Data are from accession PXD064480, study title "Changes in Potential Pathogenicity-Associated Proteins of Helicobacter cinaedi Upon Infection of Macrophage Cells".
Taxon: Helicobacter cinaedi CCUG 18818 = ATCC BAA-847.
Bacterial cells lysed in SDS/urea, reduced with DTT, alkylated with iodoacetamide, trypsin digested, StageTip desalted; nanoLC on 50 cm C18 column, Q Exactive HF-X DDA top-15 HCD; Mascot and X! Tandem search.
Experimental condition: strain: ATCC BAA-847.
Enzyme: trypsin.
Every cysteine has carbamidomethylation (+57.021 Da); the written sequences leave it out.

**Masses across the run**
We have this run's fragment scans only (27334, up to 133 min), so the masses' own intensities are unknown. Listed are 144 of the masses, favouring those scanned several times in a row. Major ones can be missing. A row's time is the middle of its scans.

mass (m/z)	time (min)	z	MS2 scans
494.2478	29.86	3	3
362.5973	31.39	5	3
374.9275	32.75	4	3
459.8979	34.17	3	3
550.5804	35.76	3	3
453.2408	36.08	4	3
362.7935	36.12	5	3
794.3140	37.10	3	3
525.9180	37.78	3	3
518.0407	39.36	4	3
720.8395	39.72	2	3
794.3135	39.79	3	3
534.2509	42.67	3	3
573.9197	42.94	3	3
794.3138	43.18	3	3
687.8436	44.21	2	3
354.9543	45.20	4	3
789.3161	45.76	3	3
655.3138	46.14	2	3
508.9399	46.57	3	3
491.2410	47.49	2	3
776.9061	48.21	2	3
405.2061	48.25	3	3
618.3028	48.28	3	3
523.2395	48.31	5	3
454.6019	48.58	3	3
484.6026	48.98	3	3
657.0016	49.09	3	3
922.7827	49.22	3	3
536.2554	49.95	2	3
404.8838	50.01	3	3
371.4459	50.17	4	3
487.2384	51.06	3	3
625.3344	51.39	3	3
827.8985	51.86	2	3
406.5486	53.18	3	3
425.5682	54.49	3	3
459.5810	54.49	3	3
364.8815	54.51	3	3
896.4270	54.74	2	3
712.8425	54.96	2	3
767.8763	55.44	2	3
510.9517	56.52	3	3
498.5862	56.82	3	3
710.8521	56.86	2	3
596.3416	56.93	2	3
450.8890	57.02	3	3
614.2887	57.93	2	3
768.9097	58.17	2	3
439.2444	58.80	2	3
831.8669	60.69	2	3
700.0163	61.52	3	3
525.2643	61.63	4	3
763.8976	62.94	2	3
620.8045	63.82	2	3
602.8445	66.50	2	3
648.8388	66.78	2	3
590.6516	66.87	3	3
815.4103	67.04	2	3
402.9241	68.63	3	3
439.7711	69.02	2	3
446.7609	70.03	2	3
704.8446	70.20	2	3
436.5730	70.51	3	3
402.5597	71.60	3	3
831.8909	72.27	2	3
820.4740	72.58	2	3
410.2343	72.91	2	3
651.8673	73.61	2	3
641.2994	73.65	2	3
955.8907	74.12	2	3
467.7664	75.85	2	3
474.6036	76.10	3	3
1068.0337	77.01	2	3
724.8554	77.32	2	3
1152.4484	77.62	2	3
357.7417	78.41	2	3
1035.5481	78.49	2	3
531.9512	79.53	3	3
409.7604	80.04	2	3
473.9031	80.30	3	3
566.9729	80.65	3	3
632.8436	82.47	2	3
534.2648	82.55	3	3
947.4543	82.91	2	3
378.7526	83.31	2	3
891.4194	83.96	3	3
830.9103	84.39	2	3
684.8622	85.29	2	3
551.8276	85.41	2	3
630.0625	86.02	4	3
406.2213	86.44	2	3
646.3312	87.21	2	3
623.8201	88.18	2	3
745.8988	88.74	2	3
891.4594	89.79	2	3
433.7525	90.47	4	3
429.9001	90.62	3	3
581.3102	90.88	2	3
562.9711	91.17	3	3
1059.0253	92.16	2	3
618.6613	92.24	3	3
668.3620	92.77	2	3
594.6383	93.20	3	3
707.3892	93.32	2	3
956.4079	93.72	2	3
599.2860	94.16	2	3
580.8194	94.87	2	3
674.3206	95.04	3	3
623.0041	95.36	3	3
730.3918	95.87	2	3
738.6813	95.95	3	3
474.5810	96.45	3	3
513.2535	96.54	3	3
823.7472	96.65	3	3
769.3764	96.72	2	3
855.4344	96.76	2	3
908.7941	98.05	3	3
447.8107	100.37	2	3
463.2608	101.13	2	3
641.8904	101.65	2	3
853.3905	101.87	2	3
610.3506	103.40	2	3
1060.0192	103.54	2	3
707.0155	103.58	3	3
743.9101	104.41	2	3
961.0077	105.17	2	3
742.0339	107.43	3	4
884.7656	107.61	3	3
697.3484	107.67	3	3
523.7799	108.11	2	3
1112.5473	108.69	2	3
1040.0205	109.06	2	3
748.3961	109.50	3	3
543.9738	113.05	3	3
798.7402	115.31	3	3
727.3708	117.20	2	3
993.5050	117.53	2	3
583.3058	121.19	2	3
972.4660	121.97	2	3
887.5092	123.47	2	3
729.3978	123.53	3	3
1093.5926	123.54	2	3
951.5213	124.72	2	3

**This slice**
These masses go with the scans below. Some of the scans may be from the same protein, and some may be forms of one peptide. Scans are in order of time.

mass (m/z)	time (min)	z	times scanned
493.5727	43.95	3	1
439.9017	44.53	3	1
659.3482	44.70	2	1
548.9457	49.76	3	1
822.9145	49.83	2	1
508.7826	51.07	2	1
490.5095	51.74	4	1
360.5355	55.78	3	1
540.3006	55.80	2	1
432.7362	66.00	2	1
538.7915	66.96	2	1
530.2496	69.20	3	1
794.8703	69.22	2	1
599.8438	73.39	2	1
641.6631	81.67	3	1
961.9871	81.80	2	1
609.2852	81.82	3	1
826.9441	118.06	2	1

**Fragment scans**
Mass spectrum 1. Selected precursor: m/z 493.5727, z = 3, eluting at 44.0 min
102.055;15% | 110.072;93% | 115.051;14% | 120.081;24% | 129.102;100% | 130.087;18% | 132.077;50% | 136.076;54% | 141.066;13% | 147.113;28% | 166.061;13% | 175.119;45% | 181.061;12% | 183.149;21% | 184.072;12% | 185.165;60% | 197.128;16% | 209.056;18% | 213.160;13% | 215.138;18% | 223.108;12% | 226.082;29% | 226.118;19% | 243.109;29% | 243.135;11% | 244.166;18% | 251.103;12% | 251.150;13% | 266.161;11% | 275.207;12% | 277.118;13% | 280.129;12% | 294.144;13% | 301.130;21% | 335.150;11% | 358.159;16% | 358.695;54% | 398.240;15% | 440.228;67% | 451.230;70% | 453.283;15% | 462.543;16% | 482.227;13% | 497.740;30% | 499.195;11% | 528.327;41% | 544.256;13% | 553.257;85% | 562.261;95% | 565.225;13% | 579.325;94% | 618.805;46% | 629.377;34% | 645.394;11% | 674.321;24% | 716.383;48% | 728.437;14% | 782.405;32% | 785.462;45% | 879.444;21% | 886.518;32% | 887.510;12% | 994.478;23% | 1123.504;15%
Peptide matches:
- NQIEDYHKFER [99%]
Protein: Uncharacterized protein (HCBAA847_1551, A0AAI8MNJ4)
Assignments:
562.261  y8²⁺
579.325  y4
110.072  H immonium
553.257  y8-H2O²⁺
451.230  y3
440.228  y6²⁺
136.076  Y immonium
358.695  y5²⁺
716.383  y5
618.805  y9²⁺
175.119  y1
497.740  y7²⁺
226.082  b2-NH3
243.109  b2
120.081  F immonium
674.321  y10-NH3²⁺
994.478  y7
301.130  internal-YH
879.444  y6
226.118  y3²⁺
215.138  internal-IE-CO
358.159  internal-IED
102.055  E immonium
277.118  internal-FE
266.161  internal-HK
243.135  internal-IE

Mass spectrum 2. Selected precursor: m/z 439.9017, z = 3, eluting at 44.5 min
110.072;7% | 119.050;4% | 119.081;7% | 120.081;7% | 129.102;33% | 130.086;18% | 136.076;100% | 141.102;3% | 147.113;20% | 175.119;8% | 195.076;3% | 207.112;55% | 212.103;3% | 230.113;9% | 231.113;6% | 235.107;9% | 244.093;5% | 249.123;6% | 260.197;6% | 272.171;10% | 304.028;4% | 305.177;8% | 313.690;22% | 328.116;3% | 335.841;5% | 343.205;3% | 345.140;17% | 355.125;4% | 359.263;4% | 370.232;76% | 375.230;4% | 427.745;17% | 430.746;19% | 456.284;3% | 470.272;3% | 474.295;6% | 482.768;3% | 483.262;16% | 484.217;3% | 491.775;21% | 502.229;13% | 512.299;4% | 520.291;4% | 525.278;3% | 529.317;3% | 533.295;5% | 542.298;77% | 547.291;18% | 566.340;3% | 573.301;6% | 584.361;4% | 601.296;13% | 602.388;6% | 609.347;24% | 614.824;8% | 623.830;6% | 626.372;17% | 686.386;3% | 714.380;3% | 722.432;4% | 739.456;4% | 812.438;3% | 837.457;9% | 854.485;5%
Peptide matches:
- AYTQDLPTRPR [99%]
Protein: Uncharacterized protein (HCBAA847_1551, A0AAI8MNJ4)
Assignments:
136.076  Y immonium
542.298  y9²⁺
370.232  y6²⁺
207.112  a2
609.347  y5-NH3
313.690  y5²⁺
491.775  y8²⁺
626.372  y5
427.745  y7²⁺
345.140  internal-TQD
483.262  y8-NH3²⁺
272.171  y2
235.107  b2
230.113  internal-TQ
837.457  y7-NH3
305.177  y5-NH3²⁺
614.824  y10-H2O²⁺
175.119  y1
623.830  y10²⁺
854.485  y7
244.093  internal-QD
533.295  y9-H2O²⁺
722.432  y6-NH3
739.456  y6
212.103  internal-TQ-H2O
482.768  y8-H2O²⁺
529.317  y4

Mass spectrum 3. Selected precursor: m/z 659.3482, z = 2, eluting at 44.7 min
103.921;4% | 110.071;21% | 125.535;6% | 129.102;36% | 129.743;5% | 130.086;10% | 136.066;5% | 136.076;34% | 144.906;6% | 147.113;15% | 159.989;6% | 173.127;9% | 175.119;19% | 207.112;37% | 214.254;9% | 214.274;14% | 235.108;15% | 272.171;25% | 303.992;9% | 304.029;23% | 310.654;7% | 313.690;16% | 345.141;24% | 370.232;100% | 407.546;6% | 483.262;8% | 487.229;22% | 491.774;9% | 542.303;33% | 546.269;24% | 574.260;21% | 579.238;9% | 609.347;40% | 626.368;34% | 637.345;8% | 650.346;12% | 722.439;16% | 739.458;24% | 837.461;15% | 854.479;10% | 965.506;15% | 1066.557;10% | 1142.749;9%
Same neutral mass as scan 2, in a different charge state and at about the same time. Shared peaks include scan 2's y2, y5, y5²⁺, y6, y6²⁺, y7, y8²⁺ and y9²⁺.
Peptide matches:
- AYTQDLPTRPR [99%]
Protein: Uncharacterized protein (HCBAA847_1551, A0AAI8MNJ4)
Assignments:
370.232  y6²⁺
609.347  y5-NH3
207.112  a2
626.368  y5
136.076  Y immonium
542.303  y9²⁺
272.171  y2
739.458  y6
345.141  internal-TQD
175.119  y1
313.690  y5²⁺
722.439  y6-NH3
235.108  b2
965.506  y8-NH3
837.461  y7-NH3
650.346  parent-H2O²⁺
854.479  y7
1066.557  y9-NH3
579.238  b5
491.774  y8²⁺
483.262  y8-NH3²⁺

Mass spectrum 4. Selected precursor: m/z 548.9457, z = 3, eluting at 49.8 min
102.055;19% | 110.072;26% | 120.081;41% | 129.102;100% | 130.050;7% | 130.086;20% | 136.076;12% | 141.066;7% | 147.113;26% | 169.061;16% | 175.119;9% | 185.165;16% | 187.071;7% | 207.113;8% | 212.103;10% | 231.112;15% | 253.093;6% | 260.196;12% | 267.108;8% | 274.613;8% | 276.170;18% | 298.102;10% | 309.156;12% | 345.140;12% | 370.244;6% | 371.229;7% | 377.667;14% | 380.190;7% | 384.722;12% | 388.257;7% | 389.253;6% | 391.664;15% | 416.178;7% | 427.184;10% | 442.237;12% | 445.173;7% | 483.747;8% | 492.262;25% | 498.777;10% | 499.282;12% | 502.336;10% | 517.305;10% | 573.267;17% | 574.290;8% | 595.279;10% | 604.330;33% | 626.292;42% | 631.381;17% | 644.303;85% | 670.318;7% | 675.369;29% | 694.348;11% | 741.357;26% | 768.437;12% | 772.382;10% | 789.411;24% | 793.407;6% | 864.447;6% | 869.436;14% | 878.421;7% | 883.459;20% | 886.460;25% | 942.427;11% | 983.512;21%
Peptide matches:
- EGEFKAPPNASEQIK [99%]
Protein: Uncharacterized protein (HCBAA847_1551, A0AAI8MNJ4)
Assignments:
129.102  y1-H2O
644.303  b6-H2O
120.081  F immonium
604.330  y5
675.369  y6
147.113  y1
741.357  b7-H2O
886.460  y8
492.262  y9²⁺
789.411  y7
983.512  y9
130.086  y1-NH3
102.055  a1
276.170  internal-FK
573.267  b5-H2O
169.061  b2-H2O
869.436  y8-NH3
260.196  y2
499.282  y4-H2O
345.140  internal-SEQ
309.156  internal-PPN
772.382  y7-NH3
212.103  internal-PN
298.102  b3-H2O
517.305  y4
483.747  y9-NH3²⁺
445.173  b4-H2O
380.190  b7²⁺
388.257  y3
371.229  y3-NH3
187.071  b2
416.178  internal-ASEQ
370.244  y3-H2O

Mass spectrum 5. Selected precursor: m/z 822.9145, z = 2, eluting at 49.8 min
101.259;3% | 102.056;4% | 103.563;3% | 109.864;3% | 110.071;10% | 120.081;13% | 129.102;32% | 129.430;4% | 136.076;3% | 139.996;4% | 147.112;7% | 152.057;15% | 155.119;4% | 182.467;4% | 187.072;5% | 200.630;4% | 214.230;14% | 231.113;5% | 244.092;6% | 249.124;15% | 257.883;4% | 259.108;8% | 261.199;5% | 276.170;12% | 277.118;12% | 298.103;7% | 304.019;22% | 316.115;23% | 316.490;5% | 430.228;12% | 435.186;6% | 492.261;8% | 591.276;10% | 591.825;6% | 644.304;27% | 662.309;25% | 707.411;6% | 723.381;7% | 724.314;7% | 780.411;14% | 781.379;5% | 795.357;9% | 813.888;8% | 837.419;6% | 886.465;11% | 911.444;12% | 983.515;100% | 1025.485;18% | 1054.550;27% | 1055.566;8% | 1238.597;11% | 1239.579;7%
The same neutral mass as scan 4, in a different charge state and at about the same time. The peaks in common include scan 4's b2, y1, y8, y9 and y9²⁺.
Peptide matches:
- EGEFKAPPNASEQIK [99%]
Protein: Uncharacterized protein (HCBAA847_1551, A0AAI8MNJ4)
Assignments:
983.515  y9
129.102  y1-H2O
644.304  b6-H2O
1054.550  y10
662.309  b6
316.115  b3
249.124  internal-EF-CO
120.081  F immonium
276.170  internal-FK
277.118  internal-EF
886.465  y8
591.276  b5
259.108  internal-EF-H2O
492.261  y9²⁺
298.103  b3-H2O
147.112  y1
591.825  y11²⁺
187.072  b2
102.056  a1

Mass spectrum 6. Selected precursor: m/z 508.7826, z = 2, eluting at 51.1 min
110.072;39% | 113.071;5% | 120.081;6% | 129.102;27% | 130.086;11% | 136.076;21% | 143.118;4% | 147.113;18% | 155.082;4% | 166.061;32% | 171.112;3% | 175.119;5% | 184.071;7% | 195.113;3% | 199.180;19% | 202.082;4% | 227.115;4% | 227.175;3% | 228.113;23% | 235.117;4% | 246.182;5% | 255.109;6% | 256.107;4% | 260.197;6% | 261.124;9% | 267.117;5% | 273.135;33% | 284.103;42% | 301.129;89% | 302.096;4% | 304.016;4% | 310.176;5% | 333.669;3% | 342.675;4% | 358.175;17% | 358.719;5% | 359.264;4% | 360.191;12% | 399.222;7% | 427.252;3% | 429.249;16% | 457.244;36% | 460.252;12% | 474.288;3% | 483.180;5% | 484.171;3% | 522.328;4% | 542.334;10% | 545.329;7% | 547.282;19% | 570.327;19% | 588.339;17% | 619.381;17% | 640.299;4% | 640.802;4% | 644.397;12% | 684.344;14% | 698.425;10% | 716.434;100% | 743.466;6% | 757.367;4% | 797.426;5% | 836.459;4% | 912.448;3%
Peptide matches:
- YHPPYVLK [99%]
Protein: Uncharacterized protein (HCBAA847_1551, A0AAI8MNJ4)
Assignments:
716.434  y6
301.129  b2
110.072  H immonium
457.244  internal-PPYV
273.135  a2
129.102  y1-H2O
136.076  Y immonium
570.327  internal-PPYVL
147.113  y1
619.381  y5
358.175  internal-PPY
360.191  internal-PYV
130.086  y1-NH3
261.124  internal-PY
260.197  y2
358.719  y6²⁺
359.264  y3
836.459  y7-NH3
522.328  y4
235.117  internal-HP
757.367  b6
427.252  y7²⁺
195.113  internal-PP

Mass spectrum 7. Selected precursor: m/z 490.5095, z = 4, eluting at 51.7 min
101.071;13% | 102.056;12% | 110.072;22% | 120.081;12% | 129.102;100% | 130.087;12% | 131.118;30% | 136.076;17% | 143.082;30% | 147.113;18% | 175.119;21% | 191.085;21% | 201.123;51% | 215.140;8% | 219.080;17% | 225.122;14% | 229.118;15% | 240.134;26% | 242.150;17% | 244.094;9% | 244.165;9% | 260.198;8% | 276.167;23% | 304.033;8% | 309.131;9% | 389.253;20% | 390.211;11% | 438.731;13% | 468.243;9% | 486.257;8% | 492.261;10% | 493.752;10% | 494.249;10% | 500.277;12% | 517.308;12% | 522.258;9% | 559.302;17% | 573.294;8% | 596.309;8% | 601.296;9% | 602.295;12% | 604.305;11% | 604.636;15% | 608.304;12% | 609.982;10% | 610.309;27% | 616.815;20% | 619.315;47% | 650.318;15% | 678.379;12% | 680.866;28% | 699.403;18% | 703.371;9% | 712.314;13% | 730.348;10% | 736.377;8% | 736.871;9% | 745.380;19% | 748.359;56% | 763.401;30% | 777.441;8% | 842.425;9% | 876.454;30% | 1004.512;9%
Peptide matches:
- LQDLEKDLQKEQTNTR [99%]
Protein: Uncharacterized protein (HCBAA847_1551, A0AAI8MNJ4)
Assignments:
748.359  y6
619.315  y5
876.454  y7
680.866  y11²⁺
276.167  y2
175.119  y1
616.815  y10²⁺
745.380  y12²⁺
559.302  y9²⁺
242.150  b2
225.122  b2-NH3
438.731  y7²⁺
101.071  Q immonium
602.295  y5-NH3
608.304  y10-NH3²⁺
102.056  E immonium
390.211  y3
494.249  y8-NH3²⁺
730.348  y6-H2O
493.752  y8-H2O²⁺
842.425  b7
1004.512  y8
736.871  y12-NH3²⁺
573.294  y14³⁺
736.377  y12-H2O²⁺
486.257  parent-NH3⁴⁺

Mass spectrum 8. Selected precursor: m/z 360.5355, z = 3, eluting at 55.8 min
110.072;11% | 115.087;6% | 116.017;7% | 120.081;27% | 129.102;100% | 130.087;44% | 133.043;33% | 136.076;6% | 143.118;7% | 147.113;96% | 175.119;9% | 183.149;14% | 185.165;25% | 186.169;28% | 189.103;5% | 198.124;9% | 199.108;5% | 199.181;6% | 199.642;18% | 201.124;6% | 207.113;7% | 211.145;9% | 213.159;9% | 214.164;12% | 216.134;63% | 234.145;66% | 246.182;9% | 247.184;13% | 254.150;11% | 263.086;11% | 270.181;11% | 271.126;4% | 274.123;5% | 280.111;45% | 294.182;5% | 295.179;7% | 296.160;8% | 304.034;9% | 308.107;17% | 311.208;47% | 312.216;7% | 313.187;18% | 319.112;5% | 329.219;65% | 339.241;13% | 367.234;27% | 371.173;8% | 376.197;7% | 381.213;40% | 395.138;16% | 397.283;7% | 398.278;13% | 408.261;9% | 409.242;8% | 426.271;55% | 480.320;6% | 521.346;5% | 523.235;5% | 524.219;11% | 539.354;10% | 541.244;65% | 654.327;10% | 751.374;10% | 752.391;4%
Peptide matches:
- SKIPLCFSK [99%]
Protein: Uncharacterized protein (HCBAA847_1551, A0AAI8MNJ4)
Assignments:
129.102  y1-H2O
147.113  y1
234.145  y2
329.219  b3
541.244  y4
216.134  b2
426.271  b4
311.208  b3-H2O
280.111  internal-CF-CO
130.087  y1-NH3
381.213  y3
133.043  C(cam) immonium
120.081  F immonium
308.107  internal-CF
395.138  internal-CFS
183.149  internal-IP-CO
398.278  a4
339.241  internal-KIP
524.219  y4-NH3
270.181  b5²⁺
539.354  b5
654.327  y5
751.374  y6
211.145  internal-IP
198.124  b2-H2O
408.261  b4-H2O
409.242  b4-NH3
371.173  internal-PLC
376.197  y6²⁺
199.108  b2-NH3
274.123  internal-LC
523.235  y4-H2O
521.346  b5-H2O
271.126  y4²⁺

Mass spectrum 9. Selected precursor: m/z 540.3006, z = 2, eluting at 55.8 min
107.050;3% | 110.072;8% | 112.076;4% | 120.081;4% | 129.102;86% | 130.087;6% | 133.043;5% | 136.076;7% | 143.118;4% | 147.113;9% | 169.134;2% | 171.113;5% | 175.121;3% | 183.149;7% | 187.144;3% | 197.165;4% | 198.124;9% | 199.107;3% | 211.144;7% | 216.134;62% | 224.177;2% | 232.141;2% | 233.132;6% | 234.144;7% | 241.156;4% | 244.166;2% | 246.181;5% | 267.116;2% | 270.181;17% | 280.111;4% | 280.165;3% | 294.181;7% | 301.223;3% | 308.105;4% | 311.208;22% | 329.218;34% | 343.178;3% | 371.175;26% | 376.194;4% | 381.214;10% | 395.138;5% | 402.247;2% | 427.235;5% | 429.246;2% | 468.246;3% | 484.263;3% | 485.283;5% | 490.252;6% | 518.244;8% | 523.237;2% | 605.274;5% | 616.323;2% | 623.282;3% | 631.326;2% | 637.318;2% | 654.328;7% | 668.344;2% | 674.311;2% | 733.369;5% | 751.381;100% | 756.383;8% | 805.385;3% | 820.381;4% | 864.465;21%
The same neutral mass as scan 8, at another charge and at about the same time. Shared peaks include scan 8's b3, b5²⁺, y1, y2, y3, y5, y6 and y6²⁺.
Peptide matches:
- SKIPLCFSK [99%]
Protein: Uncharacterized protein (HCBAA847_1551, A0AAI8MNJ4)
Assignments:
751.381  y6
129.102  y1-H2O
216.134  b2
329.218  b3
371.175  internal-PLC
311.208  b3-H2O
864.465  y7
270.181  b5²⁺
381.214  y3
147.113  y1
198.124  b2-H2O
518.244  internal-PLCF
654.328  y5
211.144  internal-IP
234.144  y2
183.149  internal-IP-CO
130.087  y1-NH3
395.138  internal-CFS
605.274  internal-PLCFS
733.369  y6-H2O
133.043  C(cam) immonium
280.111  internal-CF-CO
120.081  F immonium
376.194  y6²⁺
308.105  internal-CF
199.107  b2-NH3
301.223  a3
523.237  y4-H2O

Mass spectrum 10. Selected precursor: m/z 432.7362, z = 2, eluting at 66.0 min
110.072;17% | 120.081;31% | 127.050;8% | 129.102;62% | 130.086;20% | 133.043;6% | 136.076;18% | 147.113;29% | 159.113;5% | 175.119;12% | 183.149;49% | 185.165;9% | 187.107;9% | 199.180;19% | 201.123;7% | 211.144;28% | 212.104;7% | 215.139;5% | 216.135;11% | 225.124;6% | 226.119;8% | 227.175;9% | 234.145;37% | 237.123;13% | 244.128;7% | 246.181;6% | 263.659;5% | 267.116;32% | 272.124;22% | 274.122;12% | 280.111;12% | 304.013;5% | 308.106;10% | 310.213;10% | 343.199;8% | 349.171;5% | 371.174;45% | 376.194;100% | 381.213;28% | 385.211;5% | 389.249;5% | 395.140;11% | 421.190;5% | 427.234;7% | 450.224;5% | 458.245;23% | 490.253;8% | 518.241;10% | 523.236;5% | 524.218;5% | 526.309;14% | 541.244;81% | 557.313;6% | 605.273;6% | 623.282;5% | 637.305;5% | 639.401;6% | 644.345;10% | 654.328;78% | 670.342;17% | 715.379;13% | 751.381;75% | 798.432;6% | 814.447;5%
Against scan 8, this peptide measures about 215.13 Da lighter. Shared peaks include scan 8's y1, y2, y3, y4, y5, y6 and y6²⁺. Shifted by that mass: that scan's b4 to 211.144 (b2 here).
Peptide matches:
- IPLCFSK [99%]
Protein: Uncharacterized protein (HCBAA847_1551, A0AAI8MNJ4)
Assignments:
376.194  y6²⁺
541.244  y4
654.328  y5
751.381  y6
129.102  y1-H2O
183.149  a2
371.174  internal-PLC
234.145  y2
120.081  F immonium
147.113  y1
381.213  y3
211.144  b2
130.086  y1-NH3
274.122  internal-LC
280.111  internal-CF-CO
395.140  internal-CFS
216.135  y2-H2O
518.241  internal-PLCF
308.106  internal-CF
133.043  C(cam) immonium
605.273  internal-PLCFS
523.236  y4-H2O
421.190  internal-LCF
524.218  y4-NH3
637.305  y5-NH3

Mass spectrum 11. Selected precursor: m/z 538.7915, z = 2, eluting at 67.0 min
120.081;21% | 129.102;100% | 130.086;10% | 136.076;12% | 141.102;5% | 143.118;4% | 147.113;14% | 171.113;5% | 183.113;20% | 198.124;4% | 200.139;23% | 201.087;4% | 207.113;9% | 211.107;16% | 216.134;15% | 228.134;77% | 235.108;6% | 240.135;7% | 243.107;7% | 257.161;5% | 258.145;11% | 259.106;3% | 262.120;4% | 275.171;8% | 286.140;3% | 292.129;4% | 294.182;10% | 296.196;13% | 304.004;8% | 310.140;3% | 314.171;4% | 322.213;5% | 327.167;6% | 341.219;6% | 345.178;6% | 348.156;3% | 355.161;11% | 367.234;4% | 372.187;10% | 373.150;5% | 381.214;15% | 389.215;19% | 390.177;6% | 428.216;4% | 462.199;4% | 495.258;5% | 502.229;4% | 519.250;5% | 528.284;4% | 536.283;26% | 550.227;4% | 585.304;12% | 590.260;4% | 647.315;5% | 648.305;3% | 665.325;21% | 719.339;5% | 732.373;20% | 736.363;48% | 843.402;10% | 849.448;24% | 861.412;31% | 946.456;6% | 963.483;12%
Peptide matches:
- INIAEFNQK [99%]
Protein: Uncharacterized protein (HCBAA847_1551, A0AAI8MNJ4)
Assignments:
129.102  y1-H2O
228.134  b2
736.363  y6
536.283  y4
849.448  y7
200.139  a2
120.081  F immonium
665.325  y5
389.215  y3
211.107  b2-NH3
147.113  y1
963.483  y8
258.145  y2-NH3
130.086  y1-NH3
372.187  y3-NH3
275.171  y2
243.107  internal-NQ
341.219  b3
390.177  internal-FNQ
946.456  y8-NH3
647.315  y5-H2O
719.339  y6-NH3
257.161  y2-H2O
462.199  internal-AEFN
262.120  internal-FN
428.216  internal-NIAE
201.087  internal-AE
314.171  internal-IAE
648.305  y5-NH3
348.156  internal-AEF
Another precursor seems to contribute: SKEFGFSFK (2+, m/z 538.78): b2 216.134, y2 294.182, b3 345.178, y3 381.214, y4 528.284, y5 585.304, y6 732.373, y7 861.412

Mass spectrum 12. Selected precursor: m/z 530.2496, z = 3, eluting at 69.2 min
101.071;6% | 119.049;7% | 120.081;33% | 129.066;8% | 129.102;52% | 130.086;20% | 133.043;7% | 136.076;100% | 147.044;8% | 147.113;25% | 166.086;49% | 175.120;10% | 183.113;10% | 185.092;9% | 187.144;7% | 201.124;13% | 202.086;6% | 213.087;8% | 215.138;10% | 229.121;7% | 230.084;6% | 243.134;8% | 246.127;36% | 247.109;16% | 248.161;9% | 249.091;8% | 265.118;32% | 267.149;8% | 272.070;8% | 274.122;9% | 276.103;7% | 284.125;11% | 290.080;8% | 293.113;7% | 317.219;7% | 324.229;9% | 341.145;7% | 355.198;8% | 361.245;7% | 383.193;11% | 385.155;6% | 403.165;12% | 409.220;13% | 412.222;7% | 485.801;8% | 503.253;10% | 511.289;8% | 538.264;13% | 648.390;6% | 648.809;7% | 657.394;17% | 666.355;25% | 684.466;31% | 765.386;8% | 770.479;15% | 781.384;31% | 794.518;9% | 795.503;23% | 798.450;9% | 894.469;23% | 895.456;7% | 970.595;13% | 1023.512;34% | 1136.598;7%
Peptide matches:
- YECIEIDKESFR [99%]
Protein: Uncharacterized protein (HCBAA847_1551, A0AAI8MNJ4)
Assignments:
136.076  Y immonium
1023.512  y8
120.081  F immonium
265.118  a2
781.384  y6
666.355  y5
894.469  y7
409.220  y3
538.264  y4
403.165  internal-ECI
175.120  y1
503.253  y8-H2O²⁺
133.043  C(cam) immonium
648.809  y10²⁺
1136.598  y9
293.113  b2
385.155  internal-ECI-H2O
Another precursor seems to contribute: M[+15.9949]EQTLSIIKPDAVK (3+, m/z 530.29): y1 147.113, y3 317.219, y6 657.394, y7 770.479, y9 970.595

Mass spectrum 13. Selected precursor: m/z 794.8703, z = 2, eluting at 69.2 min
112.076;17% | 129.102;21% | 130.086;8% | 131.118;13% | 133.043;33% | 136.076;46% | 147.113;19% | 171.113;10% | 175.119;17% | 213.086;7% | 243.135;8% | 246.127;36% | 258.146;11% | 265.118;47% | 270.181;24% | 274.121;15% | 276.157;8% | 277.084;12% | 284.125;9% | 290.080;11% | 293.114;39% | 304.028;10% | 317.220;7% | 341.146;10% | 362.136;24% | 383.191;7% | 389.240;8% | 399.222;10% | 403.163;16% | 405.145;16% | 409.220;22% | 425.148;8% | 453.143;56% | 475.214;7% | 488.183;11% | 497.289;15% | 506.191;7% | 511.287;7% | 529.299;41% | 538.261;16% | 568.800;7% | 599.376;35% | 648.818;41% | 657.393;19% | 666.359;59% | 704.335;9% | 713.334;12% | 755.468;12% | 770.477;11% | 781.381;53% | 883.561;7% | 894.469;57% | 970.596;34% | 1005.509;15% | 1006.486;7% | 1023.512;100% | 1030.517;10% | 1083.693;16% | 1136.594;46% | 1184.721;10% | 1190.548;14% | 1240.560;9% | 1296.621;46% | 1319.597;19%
Same neutral mass as scan 12, in a different charge state and at about the same time. The peaks in common include scan 12's y3, y4, y5, y6, y7, y8, y9 and y10²⁺.
Peptide matches:
- YECIEIDKESFR [99%]
Protein: Uncharacterized protein (HCBAA847_1551, A0AAI8MNJ4)
Assignments:
1023.512  y8
666.359  y5
894.469  y7
453.143  b3
781.381  y6
265.118  a2
1296.621  y10
1136.594  y9
136.076  Y immonium
648.818  y10²⁺
293.114  b2
246.127  internal-CI-CO
133.043  C(cam) immonium
409.220  y3
175.119  y1
538.261  y4
403.163  internal-ECI
1005.509  y8-H2O
274.121  internal-CI
713.334  y11²⁺
258.146  internal-KE
290.080  internal-EC
704.335  y11-H2O²⁺
243.135  internal-IE
425.148  a3
568.800  y9²⁺
1006.486  y8-NH3
Another precursor seems to contribute: M[+15.9949]EQTLSIIKPDAVK (2+, m/z 794.94): y1 147.113, b2 277.084, y3 317.220, b3 405.145, b4 506.191, y5 529.299, y6 657.393, y7 770.477, y8 883.561, y9 970.596, y11 1184.721

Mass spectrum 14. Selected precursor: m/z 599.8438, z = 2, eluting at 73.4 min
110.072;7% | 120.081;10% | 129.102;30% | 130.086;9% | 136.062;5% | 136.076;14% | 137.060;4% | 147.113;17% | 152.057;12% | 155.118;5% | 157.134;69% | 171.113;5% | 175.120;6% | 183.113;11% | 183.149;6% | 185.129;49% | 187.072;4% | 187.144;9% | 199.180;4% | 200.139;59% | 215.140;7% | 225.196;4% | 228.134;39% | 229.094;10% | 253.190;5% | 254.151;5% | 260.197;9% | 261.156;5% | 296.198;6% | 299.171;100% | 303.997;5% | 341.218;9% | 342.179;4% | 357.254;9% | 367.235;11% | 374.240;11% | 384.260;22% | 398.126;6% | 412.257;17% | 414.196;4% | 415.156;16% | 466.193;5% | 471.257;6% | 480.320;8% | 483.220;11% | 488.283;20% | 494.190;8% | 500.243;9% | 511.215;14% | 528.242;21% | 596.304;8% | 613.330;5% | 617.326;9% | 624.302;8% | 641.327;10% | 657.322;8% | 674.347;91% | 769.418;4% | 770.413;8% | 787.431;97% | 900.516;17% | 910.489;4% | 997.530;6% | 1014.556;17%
Peptide matches:
- ALNIIGENNIK [99%]
Protein: Uncharacterized protein (HCBAA847_1551, A0AAI8MNJ4)
Assignments:
299.171  b3
787.431  y7
674.347  y6
157.134  a2
200.139  internal-LN-CO
185.129  b2
228.134  internal-LN
129.102  y1-H2O
384.260  a4
488.283  y4
147.113  y1
900.516  y8
412.257  b4
1014.556  y9
415.156  internal-GENN
374.240  y3
229.094  internal-NN
617.326  y5
260.197  y2
130.086  y1-NH3
341.218  internal-LNI
657.322  y6-NH3
997.530  y9-NH3
471.257  y4-NH3
171.113  internal-IG
342.179  internal-NNI
769.418  y7-H2O
414.196  internal-IGEN
187.072  internal-GE

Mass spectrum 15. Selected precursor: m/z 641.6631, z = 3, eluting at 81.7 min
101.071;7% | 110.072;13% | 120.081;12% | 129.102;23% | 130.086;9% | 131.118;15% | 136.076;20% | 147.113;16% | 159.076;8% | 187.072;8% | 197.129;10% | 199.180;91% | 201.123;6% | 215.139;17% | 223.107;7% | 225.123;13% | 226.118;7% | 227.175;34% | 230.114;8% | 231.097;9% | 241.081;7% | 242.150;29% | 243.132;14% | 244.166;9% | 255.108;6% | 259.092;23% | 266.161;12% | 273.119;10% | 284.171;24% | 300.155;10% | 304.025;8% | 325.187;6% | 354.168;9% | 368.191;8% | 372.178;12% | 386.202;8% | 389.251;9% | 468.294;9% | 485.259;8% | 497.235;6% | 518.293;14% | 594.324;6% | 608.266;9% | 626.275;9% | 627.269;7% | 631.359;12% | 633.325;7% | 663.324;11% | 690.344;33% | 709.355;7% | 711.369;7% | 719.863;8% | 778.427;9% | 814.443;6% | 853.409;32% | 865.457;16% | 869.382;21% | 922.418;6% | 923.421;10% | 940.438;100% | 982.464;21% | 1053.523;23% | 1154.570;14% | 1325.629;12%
Peptide matches:
- LLEELGNTISYGDENKK [99%]
Protein: Uncharacterized protein (HCBAA847_1551, A0AAI8MNJ4)
Assignments:
940.438  y8
199.180  a2
227.175  b2
690.344  y6
853.409  y7
259.092  internal-EE
129.102  y1-H2O
1053.523  y9
136.076  Y immonium
215.139  internal-TI
147.113  y1
518.293  y4
1154.570  y10
372.178  internal-LEE
1325.629  y12
663.324  y12²⁺
273.119  internal-GNT
300.155  internal-ELG
923.421  y8-NH3
197.129  internal-TI-H2O
389.251  y3
354.168  internal-LEE-H2O
231.097  internal-EE-CO
130.086  y1-NH3
719.863  y13²⁺
485.259  b4
386.202  internal-LGNT
633.325  y5
241.081  internal-EE-H2O
201.123  internal-IS
255.108  internal-GNT-H2O
922.418  y8-H2O

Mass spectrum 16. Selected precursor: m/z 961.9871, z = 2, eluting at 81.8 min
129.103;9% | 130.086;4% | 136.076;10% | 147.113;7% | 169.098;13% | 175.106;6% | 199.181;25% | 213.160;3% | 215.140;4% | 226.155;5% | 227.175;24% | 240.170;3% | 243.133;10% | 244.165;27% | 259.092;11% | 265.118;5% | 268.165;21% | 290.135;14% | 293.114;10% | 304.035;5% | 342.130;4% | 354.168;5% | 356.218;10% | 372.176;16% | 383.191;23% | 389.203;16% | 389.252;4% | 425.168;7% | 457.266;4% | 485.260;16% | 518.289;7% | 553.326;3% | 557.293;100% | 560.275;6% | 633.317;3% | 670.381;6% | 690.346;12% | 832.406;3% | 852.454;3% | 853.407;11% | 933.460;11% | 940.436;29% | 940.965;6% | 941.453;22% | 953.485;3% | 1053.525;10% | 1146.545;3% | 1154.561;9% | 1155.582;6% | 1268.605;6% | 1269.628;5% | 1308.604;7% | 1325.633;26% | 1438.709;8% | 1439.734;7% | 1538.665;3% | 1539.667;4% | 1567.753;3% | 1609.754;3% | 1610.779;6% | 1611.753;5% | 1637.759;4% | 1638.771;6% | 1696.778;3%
The same neutral mass as scan 15, at another charge and at about the same time. Recurring here: that scan's y4, y5, y6, y7, y8, y9, y10 and y12.
Peptide matches:
- LLEELGNTISYGDENKK [99%]
Protein: Uncharacterized protein (HCBAA847_1551, A0AAI8MNJ4)
Assignments:
940.436  y8
1325.633  y12
199.181  a2
227.175  b2
372.176  internal-LEE
485.260  b4
690.346  y6
853.407  y7
356.218  b3
136.076  Y immonium
1053.525  y9
129.103  y1-H2O
1154.561  y10
1438.709  y13
147.113  y1
518.289  y4
1308.604  y12-NH3
1268.605  y11
354.168  internal-LEE-H2O
389.252  y3
130.086  y1-NH3
457.266  a4
852.454  b8-H2O
1696.778  y15
1567.753  y14
633.317  y5
953.485  parent-NH3²⁺

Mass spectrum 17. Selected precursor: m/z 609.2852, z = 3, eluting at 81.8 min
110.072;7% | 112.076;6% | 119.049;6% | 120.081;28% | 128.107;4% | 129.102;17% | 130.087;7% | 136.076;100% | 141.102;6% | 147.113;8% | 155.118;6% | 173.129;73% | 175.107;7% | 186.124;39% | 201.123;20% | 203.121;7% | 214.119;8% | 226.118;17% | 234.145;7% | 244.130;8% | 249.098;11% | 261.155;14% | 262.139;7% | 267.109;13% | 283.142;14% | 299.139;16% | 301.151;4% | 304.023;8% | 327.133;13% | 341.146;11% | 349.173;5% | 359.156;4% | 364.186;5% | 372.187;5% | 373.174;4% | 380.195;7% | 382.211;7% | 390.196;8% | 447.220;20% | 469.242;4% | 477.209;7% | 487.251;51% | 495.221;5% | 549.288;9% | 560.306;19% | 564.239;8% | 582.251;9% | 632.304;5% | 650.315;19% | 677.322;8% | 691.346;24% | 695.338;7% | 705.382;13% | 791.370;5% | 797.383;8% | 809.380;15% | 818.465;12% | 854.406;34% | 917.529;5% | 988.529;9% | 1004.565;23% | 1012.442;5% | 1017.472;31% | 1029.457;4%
Peptide matches:
- EHLDSLNYGFYPQDK [99%]
Protein: Uncharacterized protein (HCBAA847_1551, A0AAI8MNJ4)
Assignments:
136.076  Y immonium
487.251  y4
854.406  y7
1017.472  y8
120.081  F immonium
650.315  y5
129.102  y1-H2O
226.118  internal-PQ
809.380  b7
267.109  b2
249.098  b2-H2O
341.146  internal-PQD
582.251  b5
564.239  b5-H2O
390.196  y3
147.113  y1
797.383  y6
244.130  y4²⁺
677.322  b6-H2O
262.139  y2
695.338  b6
477.209  b4-H2O
380.195  b3
110.072  H immonium
130.087  y1-NH3
1012.442  b9-NH3
791.370  b7-H2O
372.187  y3-H2O
495.221  b4
632.304  y5-H2O
469.242  y4-H2O
373.174  y3-NH3
1029.457  b9
Another precursor seems to contribute: SIYYMLGENK (2+, m/z 609.30): b2 201.123, y2 261.155, b3 364.186, y4 447.220, y5 560.306, y6 691.346

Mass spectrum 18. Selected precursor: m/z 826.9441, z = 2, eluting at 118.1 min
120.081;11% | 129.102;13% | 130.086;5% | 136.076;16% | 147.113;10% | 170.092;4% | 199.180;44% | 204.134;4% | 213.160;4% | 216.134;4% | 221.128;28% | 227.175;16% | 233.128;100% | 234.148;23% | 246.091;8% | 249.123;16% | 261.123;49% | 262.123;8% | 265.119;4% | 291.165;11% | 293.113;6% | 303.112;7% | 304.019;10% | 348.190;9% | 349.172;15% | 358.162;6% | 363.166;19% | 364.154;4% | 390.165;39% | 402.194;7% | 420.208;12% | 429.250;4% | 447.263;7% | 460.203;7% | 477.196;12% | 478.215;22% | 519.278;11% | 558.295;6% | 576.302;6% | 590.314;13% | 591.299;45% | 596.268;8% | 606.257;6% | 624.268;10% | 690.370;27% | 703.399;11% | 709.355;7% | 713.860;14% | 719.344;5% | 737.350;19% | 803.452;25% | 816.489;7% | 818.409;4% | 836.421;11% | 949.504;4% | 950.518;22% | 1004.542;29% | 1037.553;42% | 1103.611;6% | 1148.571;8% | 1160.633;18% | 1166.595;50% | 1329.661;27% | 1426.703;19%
Peptide matches:
- ILPYESFLVLEDSK [99%]
Protein: Uncharacterized protein (HCBAA847_1551, A0AAI8MNJ4)
Assignments:
233.128  internal-PY-CO
1166.595  y10
261.123  internal-PY
591.299  y5
199.180  a2
1037.553  y9
390.165  internal-PYE
690.370  y6
1329.661  y11
803.452  y7
234.148  y2
950.518  y8
478.215  y4
1426.703  y12
737.350  internal-PYESFL
136.076  Y immonium
227.175  b2
349.172  y3
713.860  y12²⁺
129.102  y1-H2O
477.196  internal-PYES
120.081  F immonium
519.278  y9²⁺
624.268  internal-PYESF
147.113  y1
348.190  internal-SFL
447.263  internal-SFLV
460.203  y4-H2O
358.162  internal-LED
293.113  internal-YE
130.086  y1-NH3
216.134  y2-H2O
364.154  internal-ESF
265.119  internal-YE-CO
213.160  internal-LV

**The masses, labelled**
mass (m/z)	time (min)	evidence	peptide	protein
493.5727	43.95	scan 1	NQIEDYHKFER	Uncharacterized protein (A0AAI8MNJ4)
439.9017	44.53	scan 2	AYTQDLPTRPR	Uncharacterized protein (A0AAI8MNJ4)
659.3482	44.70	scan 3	AYTQDLPTRPR	Uncharacterized protein (A0AAI8MNJ4)
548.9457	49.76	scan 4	EGEFKAPPNASEQIK	Uncharacterized protein (A0AAI8MNJ4)
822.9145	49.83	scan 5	EGEFKAPPNASEQIK	Uncharacterized protein (A0AAI8MNJ4)
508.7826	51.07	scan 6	YHPPYVLK	Uncharacterized protein (A0AAI8MNJ4)
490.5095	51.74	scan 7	LQDLEKDLQKEQTNTR	Uncharacterized protein (A0AAI8MNJ4)
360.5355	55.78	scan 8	SKIPLCFSK	Uncharacterized protein (A0AAI8MNJ4)
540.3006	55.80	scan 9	SKIPLCFSK	Uncharacterized protein (A0AAI8MNJ4)
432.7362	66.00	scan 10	IPLCFSK	Uncharacterized protein (A0AAI8MNJ4)
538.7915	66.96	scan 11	INIAEFNQK	Uncharacterized protein (A0AAI8MNJ4)
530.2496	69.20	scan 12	YECIEIDKESFR	Uncharacterized protein (A0AAI8MNJ4)
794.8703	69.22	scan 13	YECIEIDKESFR	Uncharacterized protein (A0AAI8MNJ4)
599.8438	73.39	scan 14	ALNIIGENNIK	Uncharacterized protein (A0AAI8MNJ4)
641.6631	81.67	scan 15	LLEELGNTISYGDENKK	Uncharacterized protein (A0AAI8MNJ4)
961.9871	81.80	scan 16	LLEELGNTISYGDENKK	Uncharacterized protein (A0AAI8MNJ4)
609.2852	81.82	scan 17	EHLDSLNYGFYPQDK	Uncharacterized protein (A0AAI8MNJ4)
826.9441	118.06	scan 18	ILPYESFLVLEDSK	Uncharacterized protein (A0AAI8MNJ4)

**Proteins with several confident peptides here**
- Scans 1, 2, 3, 4, 5, 6, 7, 8, 9, 10, 11, 12, 13, 14, 15, 16, 17 and 18: 13 peptides of Uncharacterized protein (HCBAA847_1551, A0AAI8MNJ4). These scans cover residues 419-435, 494-519, 632-666, 740-755, 941-948, 1038-1048, 1056-1079 and 1157-1167 of its 1202 residues.